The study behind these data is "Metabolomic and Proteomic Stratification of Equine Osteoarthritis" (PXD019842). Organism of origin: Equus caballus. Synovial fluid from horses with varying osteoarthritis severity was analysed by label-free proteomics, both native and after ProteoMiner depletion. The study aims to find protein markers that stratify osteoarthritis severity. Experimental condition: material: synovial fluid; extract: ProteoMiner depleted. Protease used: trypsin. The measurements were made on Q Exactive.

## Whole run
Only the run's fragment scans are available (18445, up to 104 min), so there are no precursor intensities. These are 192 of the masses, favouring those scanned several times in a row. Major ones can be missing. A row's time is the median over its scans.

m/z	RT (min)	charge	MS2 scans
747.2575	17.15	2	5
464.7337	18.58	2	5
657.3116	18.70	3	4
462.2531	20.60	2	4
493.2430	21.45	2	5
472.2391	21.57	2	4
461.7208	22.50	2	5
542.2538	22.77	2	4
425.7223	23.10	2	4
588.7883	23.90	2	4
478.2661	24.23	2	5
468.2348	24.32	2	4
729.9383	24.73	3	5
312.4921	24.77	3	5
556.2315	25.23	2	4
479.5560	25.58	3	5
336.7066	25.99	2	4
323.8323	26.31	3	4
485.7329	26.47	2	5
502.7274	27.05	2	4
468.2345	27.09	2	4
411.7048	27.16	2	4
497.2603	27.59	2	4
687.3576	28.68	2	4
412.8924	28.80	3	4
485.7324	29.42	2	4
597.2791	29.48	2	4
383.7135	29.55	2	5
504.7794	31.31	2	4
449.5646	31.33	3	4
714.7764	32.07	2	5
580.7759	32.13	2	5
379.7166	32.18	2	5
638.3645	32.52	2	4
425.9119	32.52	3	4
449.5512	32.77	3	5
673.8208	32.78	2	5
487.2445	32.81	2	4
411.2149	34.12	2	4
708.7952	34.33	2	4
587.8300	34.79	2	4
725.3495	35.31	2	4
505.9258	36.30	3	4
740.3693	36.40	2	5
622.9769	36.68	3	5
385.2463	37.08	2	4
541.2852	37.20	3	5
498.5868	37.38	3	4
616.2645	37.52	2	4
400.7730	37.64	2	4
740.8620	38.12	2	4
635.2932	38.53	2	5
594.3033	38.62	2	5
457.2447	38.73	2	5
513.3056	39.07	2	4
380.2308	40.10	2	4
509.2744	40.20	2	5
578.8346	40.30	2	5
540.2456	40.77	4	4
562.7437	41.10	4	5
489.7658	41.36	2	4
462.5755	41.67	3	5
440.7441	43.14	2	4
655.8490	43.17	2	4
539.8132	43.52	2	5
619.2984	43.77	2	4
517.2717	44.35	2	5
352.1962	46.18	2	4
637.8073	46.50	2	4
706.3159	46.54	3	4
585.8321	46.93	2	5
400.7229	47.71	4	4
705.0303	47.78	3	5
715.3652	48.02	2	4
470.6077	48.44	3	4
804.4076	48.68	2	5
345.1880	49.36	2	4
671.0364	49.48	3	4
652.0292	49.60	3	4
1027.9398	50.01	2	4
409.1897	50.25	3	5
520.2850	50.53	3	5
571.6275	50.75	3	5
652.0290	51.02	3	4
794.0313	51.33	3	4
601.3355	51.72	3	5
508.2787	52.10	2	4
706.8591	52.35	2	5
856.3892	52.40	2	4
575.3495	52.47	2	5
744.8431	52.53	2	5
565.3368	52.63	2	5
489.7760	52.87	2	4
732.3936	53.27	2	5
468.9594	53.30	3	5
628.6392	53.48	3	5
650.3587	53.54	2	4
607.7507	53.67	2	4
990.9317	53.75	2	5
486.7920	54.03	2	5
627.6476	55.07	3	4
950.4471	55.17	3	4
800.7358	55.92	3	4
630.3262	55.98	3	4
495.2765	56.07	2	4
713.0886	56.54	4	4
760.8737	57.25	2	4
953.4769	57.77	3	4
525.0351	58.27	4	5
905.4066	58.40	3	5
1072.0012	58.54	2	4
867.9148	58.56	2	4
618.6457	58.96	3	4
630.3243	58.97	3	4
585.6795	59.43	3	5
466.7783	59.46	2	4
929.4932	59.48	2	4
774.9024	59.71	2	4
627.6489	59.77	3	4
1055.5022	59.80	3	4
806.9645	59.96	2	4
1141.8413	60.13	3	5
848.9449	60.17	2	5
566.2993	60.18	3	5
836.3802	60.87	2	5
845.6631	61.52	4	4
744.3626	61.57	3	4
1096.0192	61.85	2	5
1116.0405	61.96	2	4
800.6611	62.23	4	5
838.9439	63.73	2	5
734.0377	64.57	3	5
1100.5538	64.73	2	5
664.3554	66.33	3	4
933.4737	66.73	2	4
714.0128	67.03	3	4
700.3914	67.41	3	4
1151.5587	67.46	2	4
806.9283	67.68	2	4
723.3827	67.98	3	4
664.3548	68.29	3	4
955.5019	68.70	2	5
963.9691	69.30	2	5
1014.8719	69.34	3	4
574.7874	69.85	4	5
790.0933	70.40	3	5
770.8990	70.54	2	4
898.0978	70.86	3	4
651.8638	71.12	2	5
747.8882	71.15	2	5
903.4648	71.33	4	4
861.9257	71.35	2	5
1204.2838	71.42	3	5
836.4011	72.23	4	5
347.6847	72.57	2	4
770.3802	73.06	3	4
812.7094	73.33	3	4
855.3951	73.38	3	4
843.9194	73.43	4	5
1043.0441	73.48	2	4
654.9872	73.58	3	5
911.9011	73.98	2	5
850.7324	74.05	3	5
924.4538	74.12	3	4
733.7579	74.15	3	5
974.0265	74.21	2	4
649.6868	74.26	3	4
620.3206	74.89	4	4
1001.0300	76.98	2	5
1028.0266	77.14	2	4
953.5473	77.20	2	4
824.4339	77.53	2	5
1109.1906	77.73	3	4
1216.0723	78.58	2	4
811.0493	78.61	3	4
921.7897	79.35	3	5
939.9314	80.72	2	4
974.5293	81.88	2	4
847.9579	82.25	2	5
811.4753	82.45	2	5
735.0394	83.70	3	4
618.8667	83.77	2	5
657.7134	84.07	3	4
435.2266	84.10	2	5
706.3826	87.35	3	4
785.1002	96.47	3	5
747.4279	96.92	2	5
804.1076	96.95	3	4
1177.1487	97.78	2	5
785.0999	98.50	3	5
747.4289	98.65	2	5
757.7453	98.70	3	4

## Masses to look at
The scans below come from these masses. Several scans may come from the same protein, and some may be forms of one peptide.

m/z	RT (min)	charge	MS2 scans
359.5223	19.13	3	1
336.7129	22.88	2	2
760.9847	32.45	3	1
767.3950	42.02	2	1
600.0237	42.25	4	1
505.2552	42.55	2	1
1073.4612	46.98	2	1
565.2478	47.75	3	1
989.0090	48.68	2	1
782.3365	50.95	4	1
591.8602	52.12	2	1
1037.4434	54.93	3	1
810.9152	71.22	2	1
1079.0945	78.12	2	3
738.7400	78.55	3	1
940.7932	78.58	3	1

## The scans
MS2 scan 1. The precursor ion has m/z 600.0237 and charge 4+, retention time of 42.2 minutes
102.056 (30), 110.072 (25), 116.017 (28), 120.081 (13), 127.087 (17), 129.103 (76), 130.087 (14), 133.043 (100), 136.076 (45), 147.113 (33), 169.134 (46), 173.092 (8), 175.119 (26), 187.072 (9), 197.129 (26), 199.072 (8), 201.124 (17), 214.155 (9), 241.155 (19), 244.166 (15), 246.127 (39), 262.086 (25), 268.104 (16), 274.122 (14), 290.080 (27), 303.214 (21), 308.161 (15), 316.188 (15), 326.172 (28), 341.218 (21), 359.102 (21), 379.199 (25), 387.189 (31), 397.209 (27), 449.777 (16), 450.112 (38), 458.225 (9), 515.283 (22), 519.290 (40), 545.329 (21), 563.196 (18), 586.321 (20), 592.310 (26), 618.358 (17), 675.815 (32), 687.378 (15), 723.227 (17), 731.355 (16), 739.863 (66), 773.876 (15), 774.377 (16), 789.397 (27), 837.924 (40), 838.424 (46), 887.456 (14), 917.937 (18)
Candidate sequences:
- C[Carbamidomethyl]EC[Carbamidomethyl]IC[Carbamidomethyl]PVGFRGPGC[Carbamidomethyl]EVTDRK, very strong, 99%
Source protein: Complement component C8 beta chain (C8B, A0A3Q2LBD1)
Fragment annotation: 133.043 a1+, 129.103 y1-H2O+, 739.863 y13++, 838.424 y15++ isotope, 519.290 y4+, 837.924 y15++, 450.112 b3+, 147.113 y1+, 102.056 immonium E, 290.080 b2+, 789.397 y14++, 262.086 a2+, 303.214 y2+, 917.937 y16++, 563.196 b4+, 618.358 y5+, 723.227 b5+, 731.355 y13-NH3++, 130.087 y1-NH3+, 120.081 immonium F

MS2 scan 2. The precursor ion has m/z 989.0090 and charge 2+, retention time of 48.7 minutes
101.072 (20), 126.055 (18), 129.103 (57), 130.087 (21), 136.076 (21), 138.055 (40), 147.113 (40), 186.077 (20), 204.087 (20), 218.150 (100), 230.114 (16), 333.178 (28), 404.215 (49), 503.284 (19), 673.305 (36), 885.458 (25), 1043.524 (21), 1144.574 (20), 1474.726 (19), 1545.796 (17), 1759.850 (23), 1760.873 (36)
Candidate sequences:
- TWRNDLVSATTTQVADAK, very strong, 99%
Source protein: Inter-alpha-trypsin inhibitor heavy chain 2 (ITIH2, F7DAF6)
Fragment annotation: 218.150 y2+, 129.103 y1-H2O+, 404.215 y4+, 147.113 y1+, 673.305 b5+, 333.178 y3+, 885.458 b7+, 1759.850 b16+, 1043.524 b9+, 130.087 y1-NH3+, 101.072 immonium Q, 1144.574 b10+, 503.284 y5+, 1474.726 b13+, 230.114 internal-TQ

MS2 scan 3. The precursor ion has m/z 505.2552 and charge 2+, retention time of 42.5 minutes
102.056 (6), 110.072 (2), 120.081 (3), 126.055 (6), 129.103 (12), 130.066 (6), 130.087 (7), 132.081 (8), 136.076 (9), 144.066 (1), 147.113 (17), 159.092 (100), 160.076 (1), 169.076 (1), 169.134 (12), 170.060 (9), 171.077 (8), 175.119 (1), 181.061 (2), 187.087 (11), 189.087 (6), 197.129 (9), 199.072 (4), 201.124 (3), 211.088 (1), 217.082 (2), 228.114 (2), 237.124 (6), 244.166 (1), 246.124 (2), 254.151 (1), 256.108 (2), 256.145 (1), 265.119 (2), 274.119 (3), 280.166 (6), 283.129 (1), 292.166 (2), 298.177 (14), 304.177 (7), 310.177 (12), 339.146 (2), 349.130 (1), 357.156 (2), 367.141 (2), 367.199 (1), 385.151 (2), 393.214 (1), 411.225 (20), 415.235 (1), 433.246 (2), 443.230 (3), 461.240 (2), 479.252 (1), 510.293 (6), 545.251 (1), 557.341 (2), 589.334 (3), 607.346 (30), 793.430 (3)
Candidate sequences:
- ESWPVTYK, very strong, 99%
Source protein: Ig mu chain C region (IGHM, A0A3Q2H908)
Fragment annotation: 159.092 immonium W, 607.346 y5+, 411.225 y3+, 147.113 y1+, 298.177 internal-PVT, 129.103 y1-H2O+, 169.134 internal-PV-CO, 310.177 y2+, 197.129 internal-PV, 136.076 immonium Y, 304.177 y5++, 130.087 y1-NH3+, 237.124 internal-TY-CO, 510.293 y4+, 102.056 a1+, 280.166 internal-PVT-H2O, 189.087 a2+, 199.072 b2-H2O+, 793.430 y6+, 274.119 internal-SW, 589.334 y5-H2O+, 201.124 internal-VT, 246.124 internal-SW-CO, 461.240 internal-PVTY, 292.166 y2-H2O+, 217.082 b2+, 256.108 internal-SW-H2O, 265.119 internal-TY, 385.151 b3-H2O+, 393.214 y3-H2O+

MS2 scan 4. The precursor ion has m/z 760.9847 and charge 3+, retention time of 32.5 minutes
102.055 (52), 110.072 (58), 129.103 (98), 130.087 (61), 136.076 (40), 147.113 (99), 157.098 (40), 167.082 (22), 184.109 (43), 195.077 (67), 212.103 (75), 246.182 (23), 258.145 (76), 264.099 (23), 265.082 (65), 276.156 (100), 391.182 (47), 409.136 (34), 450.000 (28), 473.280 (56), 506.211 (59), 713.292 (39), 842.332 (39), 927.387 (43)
Candidate sequences:
- NPSEGLEENYC[Carbamidomethyl]RNPDN[Deamidated]DEK, strong, 85%
- other, very weak, 15%
Source protein: Plasminogen (PLG, A0A9L0SQ87)
Fragment annotation: 276.156 y2+, 147.113 y1+, 129.103 y1-H2O+, 258.145 y2-H2O+, 212.103 b2+, 195.077 b2-NH3+, 130.087 y1-NH3+, 506.211 y4+, 102.055 immonium E, 391.182 y3+, 927.387 y15++, 184.109 a2+, 136.076 immonium Y, 842.332 y13++, 713.292 y11++

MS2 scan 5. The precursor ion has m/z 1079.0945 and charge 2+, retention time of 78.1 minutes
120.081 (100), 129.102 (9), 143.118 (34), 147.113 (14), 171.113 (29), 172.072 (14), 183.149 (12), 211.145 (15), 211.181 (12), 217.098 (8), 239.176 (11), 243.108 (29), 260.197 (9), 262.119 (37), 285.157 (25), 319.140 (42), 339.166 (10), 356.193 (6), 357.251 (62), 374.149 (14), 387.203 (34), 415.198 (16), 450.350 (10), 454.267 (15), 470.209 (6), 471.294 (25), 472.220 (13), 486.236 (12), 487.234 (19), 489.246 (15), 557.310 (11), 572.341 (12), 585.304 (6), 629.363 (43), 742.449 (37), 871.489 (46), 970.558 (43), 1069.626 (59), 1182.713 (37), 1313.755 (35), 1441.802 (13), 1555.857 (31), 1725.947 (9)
Candidate sequences:
- AVFNGLNQMIVVELGTNPLK, very strong, 99%
Source protein: Decorin (DCN, O46542)
Fragment annotation: 120.081 immonium F, 357.251 y3+, 1069.626 y10+, 871.489 y8+, 970.558 y9+, 629.363 y6+, 319.140 internal-FNG, 262.119 internal-FN, 742.449 y7+, 1182.713 y11+, 1313.755 y12+, 143.118 a2+, 1555.857 y14+, 243.108 internal-NQ, 171.113 b2+, 471.294 y4+, 285.157 internal-NGL, 487.234 internal-LNQM, 415.198 b4-NH3+, 211.145 internal-PL, 454.267 y4-NH3+, 489.246 b5+, 147.113 y1+, 374.149 internal-NQM, 172.072 internal-NG, 472.220 b5-NH3+, 1441.802 y13+, 183.149 internal-PL-CO, 572.341 y5+, 129.102 y1-H2O+, 260.197 y2+, 1725.947 y16+, 585.304 b6-NH3+, 356.193 internal-LNQ

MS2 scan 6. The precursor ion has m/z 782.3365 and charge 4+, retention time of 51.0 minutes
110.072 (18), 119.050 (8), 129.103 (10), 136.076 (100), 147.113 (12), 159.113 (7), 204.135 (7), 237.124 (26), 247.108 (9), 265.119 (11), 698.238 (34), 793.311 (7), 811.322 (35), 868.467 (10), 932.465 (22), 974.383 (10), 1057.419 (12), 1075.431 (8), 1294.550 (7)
Candidate sequences:
- HSGGDEDIYTYGSSVTYSC[Carbamidomethyl]DPHFSM[Oxidation]IGK, strong, 90%
Source protein: Complement component 4 binding protein alpha (C4BPA, A0A3Q2HVB6)
Fragment annotation: 136.076 immonium Y, 811.322 b8+, 698.238 b7+, 237.124 internal-YT-CO, 932.465 y8+, 110.072 immonium H, 1057.419 b10-H2O+, 147.113 y1+, 265.119 internal-YT, 974.383 b9+, 129.103 y1-H2O+, 868.467 y8-CH4SO+, 247.108 internal-YT-H2O, 1075.431 b10+, 793.311 b8-H2O+, 1294.550 y11+, 159.113 y3++, 204.135 y2+

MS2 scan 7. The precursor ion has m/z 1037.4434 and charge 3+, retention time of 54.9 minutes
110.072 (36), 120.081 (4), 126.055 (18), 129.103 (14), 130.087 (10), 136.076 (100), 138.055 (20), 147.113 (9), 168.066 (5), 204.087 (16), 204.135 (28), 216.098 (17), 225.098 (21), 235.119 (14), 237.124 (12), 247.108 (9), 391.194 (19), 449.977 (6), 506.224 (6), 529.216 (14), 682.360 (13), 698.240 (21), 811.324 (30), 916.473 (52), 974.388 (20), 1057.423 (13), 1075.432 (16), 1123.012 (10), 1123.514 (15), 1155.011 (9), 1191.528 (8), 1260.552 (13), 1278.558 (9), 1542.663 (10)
Against scan 6, the neutral mass is about 16.01 Da lighter. The peaks in common include that scan's b7+, b8+, b9+, b10+, y1+ and y2+. Shifted by that mass: that scan's y8+ to 916.473, y11+ to 1278.558.
Candidate sequences:
- HSGGDEDIYTYGSSVTYSC[Carbamidomethyl]DPHFSMIGK, strong, 90%
Source protein: Complement component 4 binding protein alpha (C4BPA, A0A3Q2HVB6)
Fragment annotation: 136.076 immonium Y, 916.473 y8+, 110.072 immonium H, 811.324 b8+, 204.135 y2+, 225.098 b2+, 698.240 b7+, 974.388 b9+, 1075.432 b10+, 129.103 y1-H2O+, 529.216 b10-H2O++, 235.119 internal-PH, 1057.423 b10-H2O+, 1260.552 y11-H2O+, 682.360 y6+, 1542.663 y13+, 130.087 y1-NH3+, 1278.558 y11+, 147.113 y1+, 1191.528 y10+, 120.081 immonium F

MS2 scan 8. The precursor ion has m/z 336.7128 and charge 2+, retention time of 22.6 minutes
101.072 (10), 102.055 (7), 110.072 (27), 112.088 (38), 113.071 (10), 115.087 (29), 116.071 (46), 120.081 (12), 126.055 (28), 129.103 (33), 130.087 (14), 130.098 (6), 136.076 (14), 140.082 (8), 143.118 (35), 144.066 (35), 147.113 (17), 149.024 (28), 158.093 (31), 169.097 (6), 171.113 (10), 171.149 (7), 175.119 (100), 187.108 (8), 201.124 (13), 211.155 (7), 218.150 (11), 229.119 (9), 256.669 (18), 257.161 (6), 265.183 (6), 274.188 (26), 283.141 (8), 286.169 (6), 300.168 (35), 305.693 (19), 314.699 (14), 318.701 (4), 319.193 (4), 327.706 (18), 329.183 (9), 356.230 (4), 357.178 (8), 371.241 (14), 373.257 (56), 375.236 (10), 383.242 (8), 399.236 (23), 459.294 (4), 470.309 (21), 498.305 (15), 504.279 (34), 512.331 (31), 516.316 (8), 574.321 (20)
Candidate sequences:
- KGGGVVR, moderate, 75%
- other, very weak, 25%
Source protein: UDP-GlcNAc:betaGal beta-1,3-N-acetylglucosaminyltransferase like 1 (B3GNTL1, F7DBX0), if the peptide is right
Fragment annotation: 175.119 y1+, 373.257 y3+, 112.088 immonium R-NH3, 300.168 b4+, 158.093 y1-NH3+, 274.188 y2+, 399.236 b5+, 470.309 a6+, 327.706 parent-H2O++, 498.305 b6+, 371.241 a5+, 283.141 b4-NH3+, 169.097 b2-NH3+, 257.161 y2-NH3+, 356.230 y3-NH3+

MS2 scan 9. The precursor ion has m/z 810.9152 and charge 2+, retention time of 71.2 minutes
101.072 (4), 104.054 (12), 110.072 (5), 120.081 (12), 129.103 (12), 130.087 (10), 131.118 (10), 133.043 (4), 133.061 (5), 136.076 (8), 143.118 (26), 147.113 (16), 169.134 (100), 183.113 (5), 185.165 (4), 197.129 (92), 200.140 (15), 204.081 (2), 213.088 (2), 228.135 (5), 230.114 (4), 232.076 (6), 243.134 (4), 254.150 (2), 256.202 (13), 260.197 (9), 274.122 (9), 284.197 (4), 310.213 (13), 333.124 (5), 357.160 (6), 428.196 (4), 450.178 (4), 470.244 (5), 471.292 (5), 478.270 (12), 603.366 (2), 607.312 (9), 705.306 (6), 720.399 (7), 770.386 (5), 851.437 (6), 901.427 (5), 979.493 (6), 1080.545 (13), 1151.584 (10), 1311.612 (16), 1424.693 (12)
Candidate sequences:
- PVIC[Carbamidomethyl]ATQMLESMIK, very strong, 99%
Source protein: Pyruvate kinase (PKM, A0A3Q2I196)
Fragment annotation: 169.134 a2+, 197.129 b2+, 1311.612 y11+, 147.113 y1+, 1080.545 y9+, 310.213 b3+, 104.054 immonium M, 1424.693 y12+, 478.270 y4+, 129.103 y1-H2O+, 1151.584 y10+, 130.087 y1-NH3+, 274.122 internal-IC[Carbamidomethyl], 260.197 y2+, 607.312 y5+, 720.399 y6+, 851.437 y7+, 979.493 y8+, 232.076 internal-C[Carbamidomethyl]A, 470.244 b4+, 770.386 b7+, 901.427 b8+, 333.124 internal-C[Carbamidomethyl]AT, 133.043 immonium C(cam), 101.072 immonium Q, 230.114 internal-TQ, 243.134 internal-LE, 204.081 internal-C[Carbamidomethyl]A-CO

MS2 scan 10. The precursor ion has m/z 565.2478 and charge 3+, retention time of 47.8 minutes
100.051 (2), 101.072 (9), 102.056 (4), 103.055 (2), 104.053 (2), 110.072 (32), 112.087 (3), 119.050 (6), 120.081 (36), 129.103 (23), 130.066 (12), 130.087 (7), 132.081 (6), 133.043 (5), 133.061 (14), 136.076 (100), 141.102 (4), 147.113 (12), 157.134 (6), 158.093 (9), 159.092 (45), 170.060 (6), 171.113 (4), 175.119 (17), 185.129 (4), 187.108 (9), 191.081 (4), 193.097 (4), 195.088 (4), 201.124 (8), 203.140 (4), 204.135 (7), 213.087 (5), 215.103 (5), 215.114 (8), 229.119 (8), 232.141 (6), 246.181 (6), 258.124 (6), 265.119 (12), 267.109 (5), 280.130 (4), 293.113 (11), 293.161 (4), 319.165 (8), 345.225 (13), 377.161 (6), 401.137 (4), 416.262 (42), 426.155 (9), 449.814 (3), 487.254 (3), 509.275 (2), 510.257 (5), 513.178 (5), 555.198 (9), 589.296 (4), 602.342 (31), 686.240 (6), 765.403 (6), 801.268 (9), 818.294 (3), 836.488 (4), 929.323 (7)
Candidate sequences:
- C[Carbamidomethyl]QHEMDQYWAIGR, very strong, 99%
Source protein: Complement component C8 beta chain (C8B, A0A3Q2LBD1)
Fragment annotation: 136.076 immonium Y, 159.092 immonium W, 416.262 y4+, 110.072 immonium H, 602.342 y5+, 175.119 y1+, 345.225 y3+, 555.198 b4+, 101.072 immonium Q, 158.093 y1-NH3+, 426.155 b3+, 801.268 b6+, 215.114 y2-NH3+, 929.323 b7+, 157.134 internal-AI-CO, 686.240 b5+, 258.124 internal-WA, 232.141 y2+, 765.403 y6+, 267.109 internal-HE, 513.178 internal-HEMD, 133.043 a1+, 401.137 b6++, 102.056 immonium E, 293.161 y5-NH3++, 171.113 internal-IG, 185.129 internal-AI, 112.087 immonium R-NH3, 104.053 immonium M

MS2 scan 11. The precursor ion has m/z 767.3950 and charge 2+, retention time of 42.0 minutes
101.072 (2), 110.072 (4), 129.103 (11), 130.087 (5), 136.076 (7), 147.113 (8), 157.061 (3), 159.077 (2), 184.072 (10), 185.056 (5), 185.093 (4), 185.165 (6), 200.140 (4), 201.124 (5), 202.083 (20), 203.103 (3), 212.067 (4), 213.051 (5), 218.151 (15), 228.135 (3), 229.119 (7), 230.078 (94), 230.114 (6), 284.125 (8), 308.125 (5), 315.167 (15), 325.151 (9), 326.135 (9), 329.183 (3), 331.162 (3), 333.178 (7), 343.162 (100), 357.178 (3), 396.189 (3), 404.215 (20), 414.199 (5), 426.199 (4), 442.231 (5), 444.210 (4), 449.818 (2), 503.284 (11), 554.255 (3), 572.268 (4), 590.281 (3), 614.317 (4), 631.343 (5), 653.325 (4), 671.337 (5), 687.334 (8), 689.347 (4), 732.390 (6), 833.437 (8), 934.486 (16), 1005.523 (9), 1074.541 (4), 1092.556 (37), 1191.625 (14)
Against scan 2, the neutral mass is about 443.23 Da lighter. The peaks in common include that scan's y1+, y2+, y3+, y4+ and y5+. Shifted by that mass: scan 2's b5+ to 230.078 (b2+ here), b7+ to 442.231 (b4+ here).
Candidate sequences:
- NDLVSATTTQVADAK, very strong, 99%
Source protein: Inter-alpha-trypsin inhibitor heavy chain 2 (ITIH2, F7DAF6)
Fragment annotation: 343.162 b3+, 230.078 b2+, 1092.556 y11+, 404.215 y4+, 202.083 a2+, 934.486 y9+, 218.151 y2+, 315.167 a3+, 1191.625 y12+, 129.103 y1-H2O+, 503.284 y5+, 326.135 b3-NH3+, 1005.523 y10+, 325.151 b3-H2O+, 147.113 y1+, 833.437 y8+, 333.178 y3+, 229.119 internal-DL, 230.114 internal-TQ, 732.390 y7+, 414.199 internal-QVAD, 130.087 y1-NH3+, 201.124 y2-NH3+, 442.231 b4+, 213.051 b2-NH3+, 631.343 y6+, 1074.541 y11-H2O+, 185.093 internal-TT-H2O, 200.140 y2-H2O+, 212.067 b2-H2O+, 614.317 y6-NH3+, 329.183 internal-TQV, 331.162 internal-TTQ, 228.135 internal-QV, 203.103 internal-TT, 357.178 internal-VADA, 159.077 internal-SA, 101.072 immonium Q

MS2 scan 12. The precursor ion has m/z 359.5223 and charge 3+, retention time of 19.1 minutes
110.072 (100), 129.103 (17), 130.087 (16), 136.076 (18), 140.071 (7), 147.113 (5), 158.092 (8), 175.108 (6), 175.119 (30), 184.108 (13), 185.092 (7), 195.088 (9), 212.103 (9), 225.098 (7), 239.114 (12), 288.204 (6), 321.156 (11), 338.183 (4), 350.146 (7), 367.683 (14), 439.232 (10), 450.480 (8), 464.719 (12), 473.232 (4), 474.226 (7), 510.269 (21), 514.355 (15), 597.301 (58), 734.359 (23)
Candidate sequences:
- IQTHSATYR, very strong, 99%
Source protein: Coagulation factor XIII B chain (F13B, A0A9L0S2P1)
Fragment annotation: 110.072 immonium H, 597.301 y5+, 175.119 y1+, 734.359 y6+, 510.269 y4+, 136.076 immonium Y, 367.683 y6++, 239.114 internal-TH, 321.156 y2-NH3+, 439.232 y3+, 158.092 y1-NH3+, 225.098 internal-HS, 473.232 y8-H2O++, 338.183 y2+

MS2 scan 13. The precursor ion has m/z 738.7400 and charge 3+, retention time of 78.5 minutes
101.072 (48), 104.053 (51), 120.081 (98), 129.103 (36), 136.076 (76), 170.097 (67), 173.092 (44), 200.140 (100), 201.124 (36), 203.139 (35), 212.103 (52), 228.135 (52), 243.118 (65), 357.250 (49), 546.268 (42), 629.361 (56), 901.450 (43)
Candidate sequences:
- [Carbamidomethyl]-AVFNGLNQMIVVELGTNPLK, weak, 40%
- other, weak, 60%
Source protein: Decorin (DCN, O46542), if the peptide is right
Fragment annotation: 200.140 a2+, 120.081 immonium F, 629.361 y6+, 212.103 internal-NP, 228.135 b2+, 104.053 immonium M, 357.250 y3+, 101.072 a1+, 901.450 b8+, 546.268 b5+, 129.103 y1-H2O+

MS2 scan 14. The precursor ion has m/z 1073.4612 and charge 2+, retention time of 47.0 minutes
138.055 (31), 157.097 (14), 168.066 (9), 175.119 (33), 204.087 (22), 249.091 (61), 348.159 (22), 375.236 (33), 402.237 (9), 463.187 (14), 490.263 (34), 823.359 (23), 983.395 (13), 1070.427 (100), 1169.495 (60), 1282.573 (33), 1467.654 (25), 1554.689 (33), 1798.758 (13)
Candidate sequences:
- M[Oxidation]TVDESGQLVSC[Carbamidomethyl]SMDDTVR, very strong, 99%
Source protein: WD repeat-containing protein 1 (WDR1, F6Z8W0)
Fragment annotation: 1070.427 y9+, 249.091 b2+, 1169.495 y10+, 490.263 y4+, 1554.689 y14+, 175.119 y1+, 1282.573 y11+, 375.236 y3+, 1467.654 y13+, 823.359 y7+, 348.159 b3+, 463.187 b4+, 1798.758 y16+, 983.395 y8+

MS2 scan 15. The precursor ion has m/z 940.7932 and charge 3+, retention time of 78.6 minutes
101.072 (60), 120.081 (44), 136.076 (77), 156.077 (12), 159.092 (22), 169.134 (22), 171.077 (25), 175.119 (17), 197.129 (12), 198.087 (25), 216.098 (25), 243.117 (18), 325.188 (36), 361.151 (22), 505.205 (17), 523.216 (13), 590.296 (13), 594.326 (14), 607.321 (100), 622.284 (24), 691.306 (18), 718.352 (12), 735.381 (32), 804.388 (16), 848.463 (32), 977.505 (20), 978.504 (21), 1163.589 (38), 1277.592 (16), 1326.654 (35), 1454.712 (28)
Candidate sequences:
- [Carbamidomethyl]-ASYSGVSLFSNPVQYWEIQPSTFR, weak, 40%
- other, weak, 60%
Source protein: Decorin (DCN, O46542), if the peptide is right
Fragment annotation: 607.321 y5+, 136.076 immonium Y, 101.072 a1+, 120.081 immonium F, 1163.589 y9+, 325.188 internal-PVQ, 1326.654 y10+, 735.381 y6+, 848.463 y7+, 1454.712 y11+, 216.098 b2+, 198.087 b2-H2O+, 622.284 b6+, 159.092 immonium W, 361.151 b3-H2O+, 169.134 internal-PV-CO, 978.504 y8+ isotope, 977.505 y8+, 691.306 b7-H2O+, 175.119 y1+, 505.205 b5-H2O+, 804.388 b8-H2O+, 523.216 b5+, 590.296 y5-NH3+, 718.352 y6-NH3+, 197.129 internal-PV

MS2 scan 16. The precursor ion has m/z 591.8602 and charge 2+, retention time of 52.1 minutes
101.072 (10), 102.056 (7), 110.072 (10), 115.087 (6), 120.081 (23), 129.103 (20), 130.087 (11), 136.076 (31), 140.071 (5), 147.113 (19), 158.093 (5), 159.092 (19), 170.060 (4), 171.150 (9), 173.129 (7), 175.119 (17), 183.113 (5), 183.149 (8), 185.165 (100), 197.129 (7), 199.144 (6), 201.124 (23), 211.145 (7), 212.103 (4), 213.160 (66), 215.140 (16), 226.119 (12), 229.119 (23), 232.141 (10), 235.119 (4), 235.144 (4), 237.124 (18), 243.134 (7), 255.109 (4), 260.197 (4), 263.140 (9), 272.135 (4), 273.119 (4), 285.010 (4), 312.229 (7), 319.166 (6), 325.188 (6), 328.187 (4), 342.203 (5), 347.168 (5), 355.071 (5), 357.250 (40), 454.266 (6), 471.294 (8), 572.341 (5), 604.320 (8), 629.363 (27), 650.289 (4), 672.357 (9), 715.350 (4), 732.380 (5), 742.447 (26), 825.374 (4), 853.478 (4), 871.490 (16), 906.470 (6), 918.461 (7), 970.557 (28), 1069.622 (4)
Compared with scan 5, the neutral mass is about 974.47 Da lighter. Recurring here: scan 5's y3+, y4+, y5+, y6+, y7+, y8+, y9+ and y10+.
Candidate sequences:
- IVVELGTNPLK, very strong, 99%
Source protein: Decorin (DCN, O46542)
Fragment annotation: 185.165 a2+, 213.160 b2+, 357.250 y3+, 970.557 y9+, 629.363 y6+, 742.447 y7+, 229.119 internal-VE, 201.124 internal-VE-CO, 129.103 y1-H2O+, 147.113 y1+, 871.490 y8+, 215.140 internal-EL-CO, 130.087 y1-NH3+, 171.150 internal-VV-CO, 183.149 internal-PL-CO, 471.294 y4+, 102.056 immonium E, 312.229 b3+, 211.145 internal-PL, 243.134 internal-EL, 325.188 internal-NPL, 454.266 y4-NH3+, 199.144 internal-VV, 572.341 y5+, 342.203 internal-VEL, 260.197 y2+, 853.478 y8-H2O+, 328.187 internal-VVE, 1069.622 y10+, 273.119 internal-GTN, 212.103 internal-NP, 255.109 internal-GTN-H2O

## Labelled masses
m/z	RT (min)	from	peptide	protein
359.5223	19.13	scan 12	IQTHSATYR	F13B
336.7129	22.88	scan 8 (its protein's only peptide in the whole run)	KGGGVVR (uncertain)	B3GNTL1, if the peptide is right (rests on one peptide)
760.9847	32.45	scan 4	NPSEGLEENYC[Carbamidomethyl]RNPDN[Deamidated]DEK	PLG
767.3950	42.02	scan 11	NDLVSATTTQVADAK	ITIH2
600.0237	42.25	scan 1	C[Carbamidomethyl]EC[Carbamidomethyl]IC[Carbamidomethyl]PVGFRGPGC[Carbamidomethyl]EVTDRK	C8B
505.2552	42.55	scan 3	ESWPVTYK	IGHM
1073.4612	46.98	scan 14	M[Oxidation]TVDESGQLVSC[Carbamidomethyl]SMDDTVR	WDR1
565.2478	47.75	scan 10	C[Carbamidomethyl]QHEMDQYWAIGR	C8B
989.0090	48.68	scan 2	TWRNDLVSATTTQVADAK	ITIH2
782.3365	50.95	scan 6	HSGGDEDIYTYGSSVTYSC[Carbamidomethyl]DPHFSM[Oxidation]IGK	C4BPA
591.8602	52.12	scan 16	IVVELGTNPLK	DCN
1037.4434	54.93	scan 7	HSGGDEDIYTYGSSVTYSC[Carbamidomethyl]DPHFSMIGK	C4BPA
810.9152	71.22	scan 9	PVIC[Carbamidomethyl]ATQMLESMIK	PKM
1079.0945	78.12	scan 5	AVFNGLNQMIVVELGTNPLK	DCN
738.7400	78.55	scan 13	[Carbamidomethyl]-AVFNGLNQMIVVELGTNPLK (only a guess)	DCN, if the peptide is right
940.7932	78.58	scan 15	[Carbamidomethyl]-ASYSGVSLFSNPVQYWEIQPSTFR (only a guess)	DCN, if the peptide is right

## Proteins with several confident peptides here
- Scans 1 and 10: 2 peptides of Complement component C8 beta chain (C8B, A0A3Q2LBD1). These scans cover residues 162-174 and 521-540 of its 590 residues.
- Scans 2 and 11: 2 peptides of Inter-alpha-trypsin inhibitor heavy chain 2 (ITIH2, F7DAF6). These scans cover residues 357-374 of its 946 residues.
- Scans 5 and 16: 2 peptides of Decorin (DCN, O46542). These scans cover residues 169-188 of its 360 residues. Scans 13 and 15 may belong here too.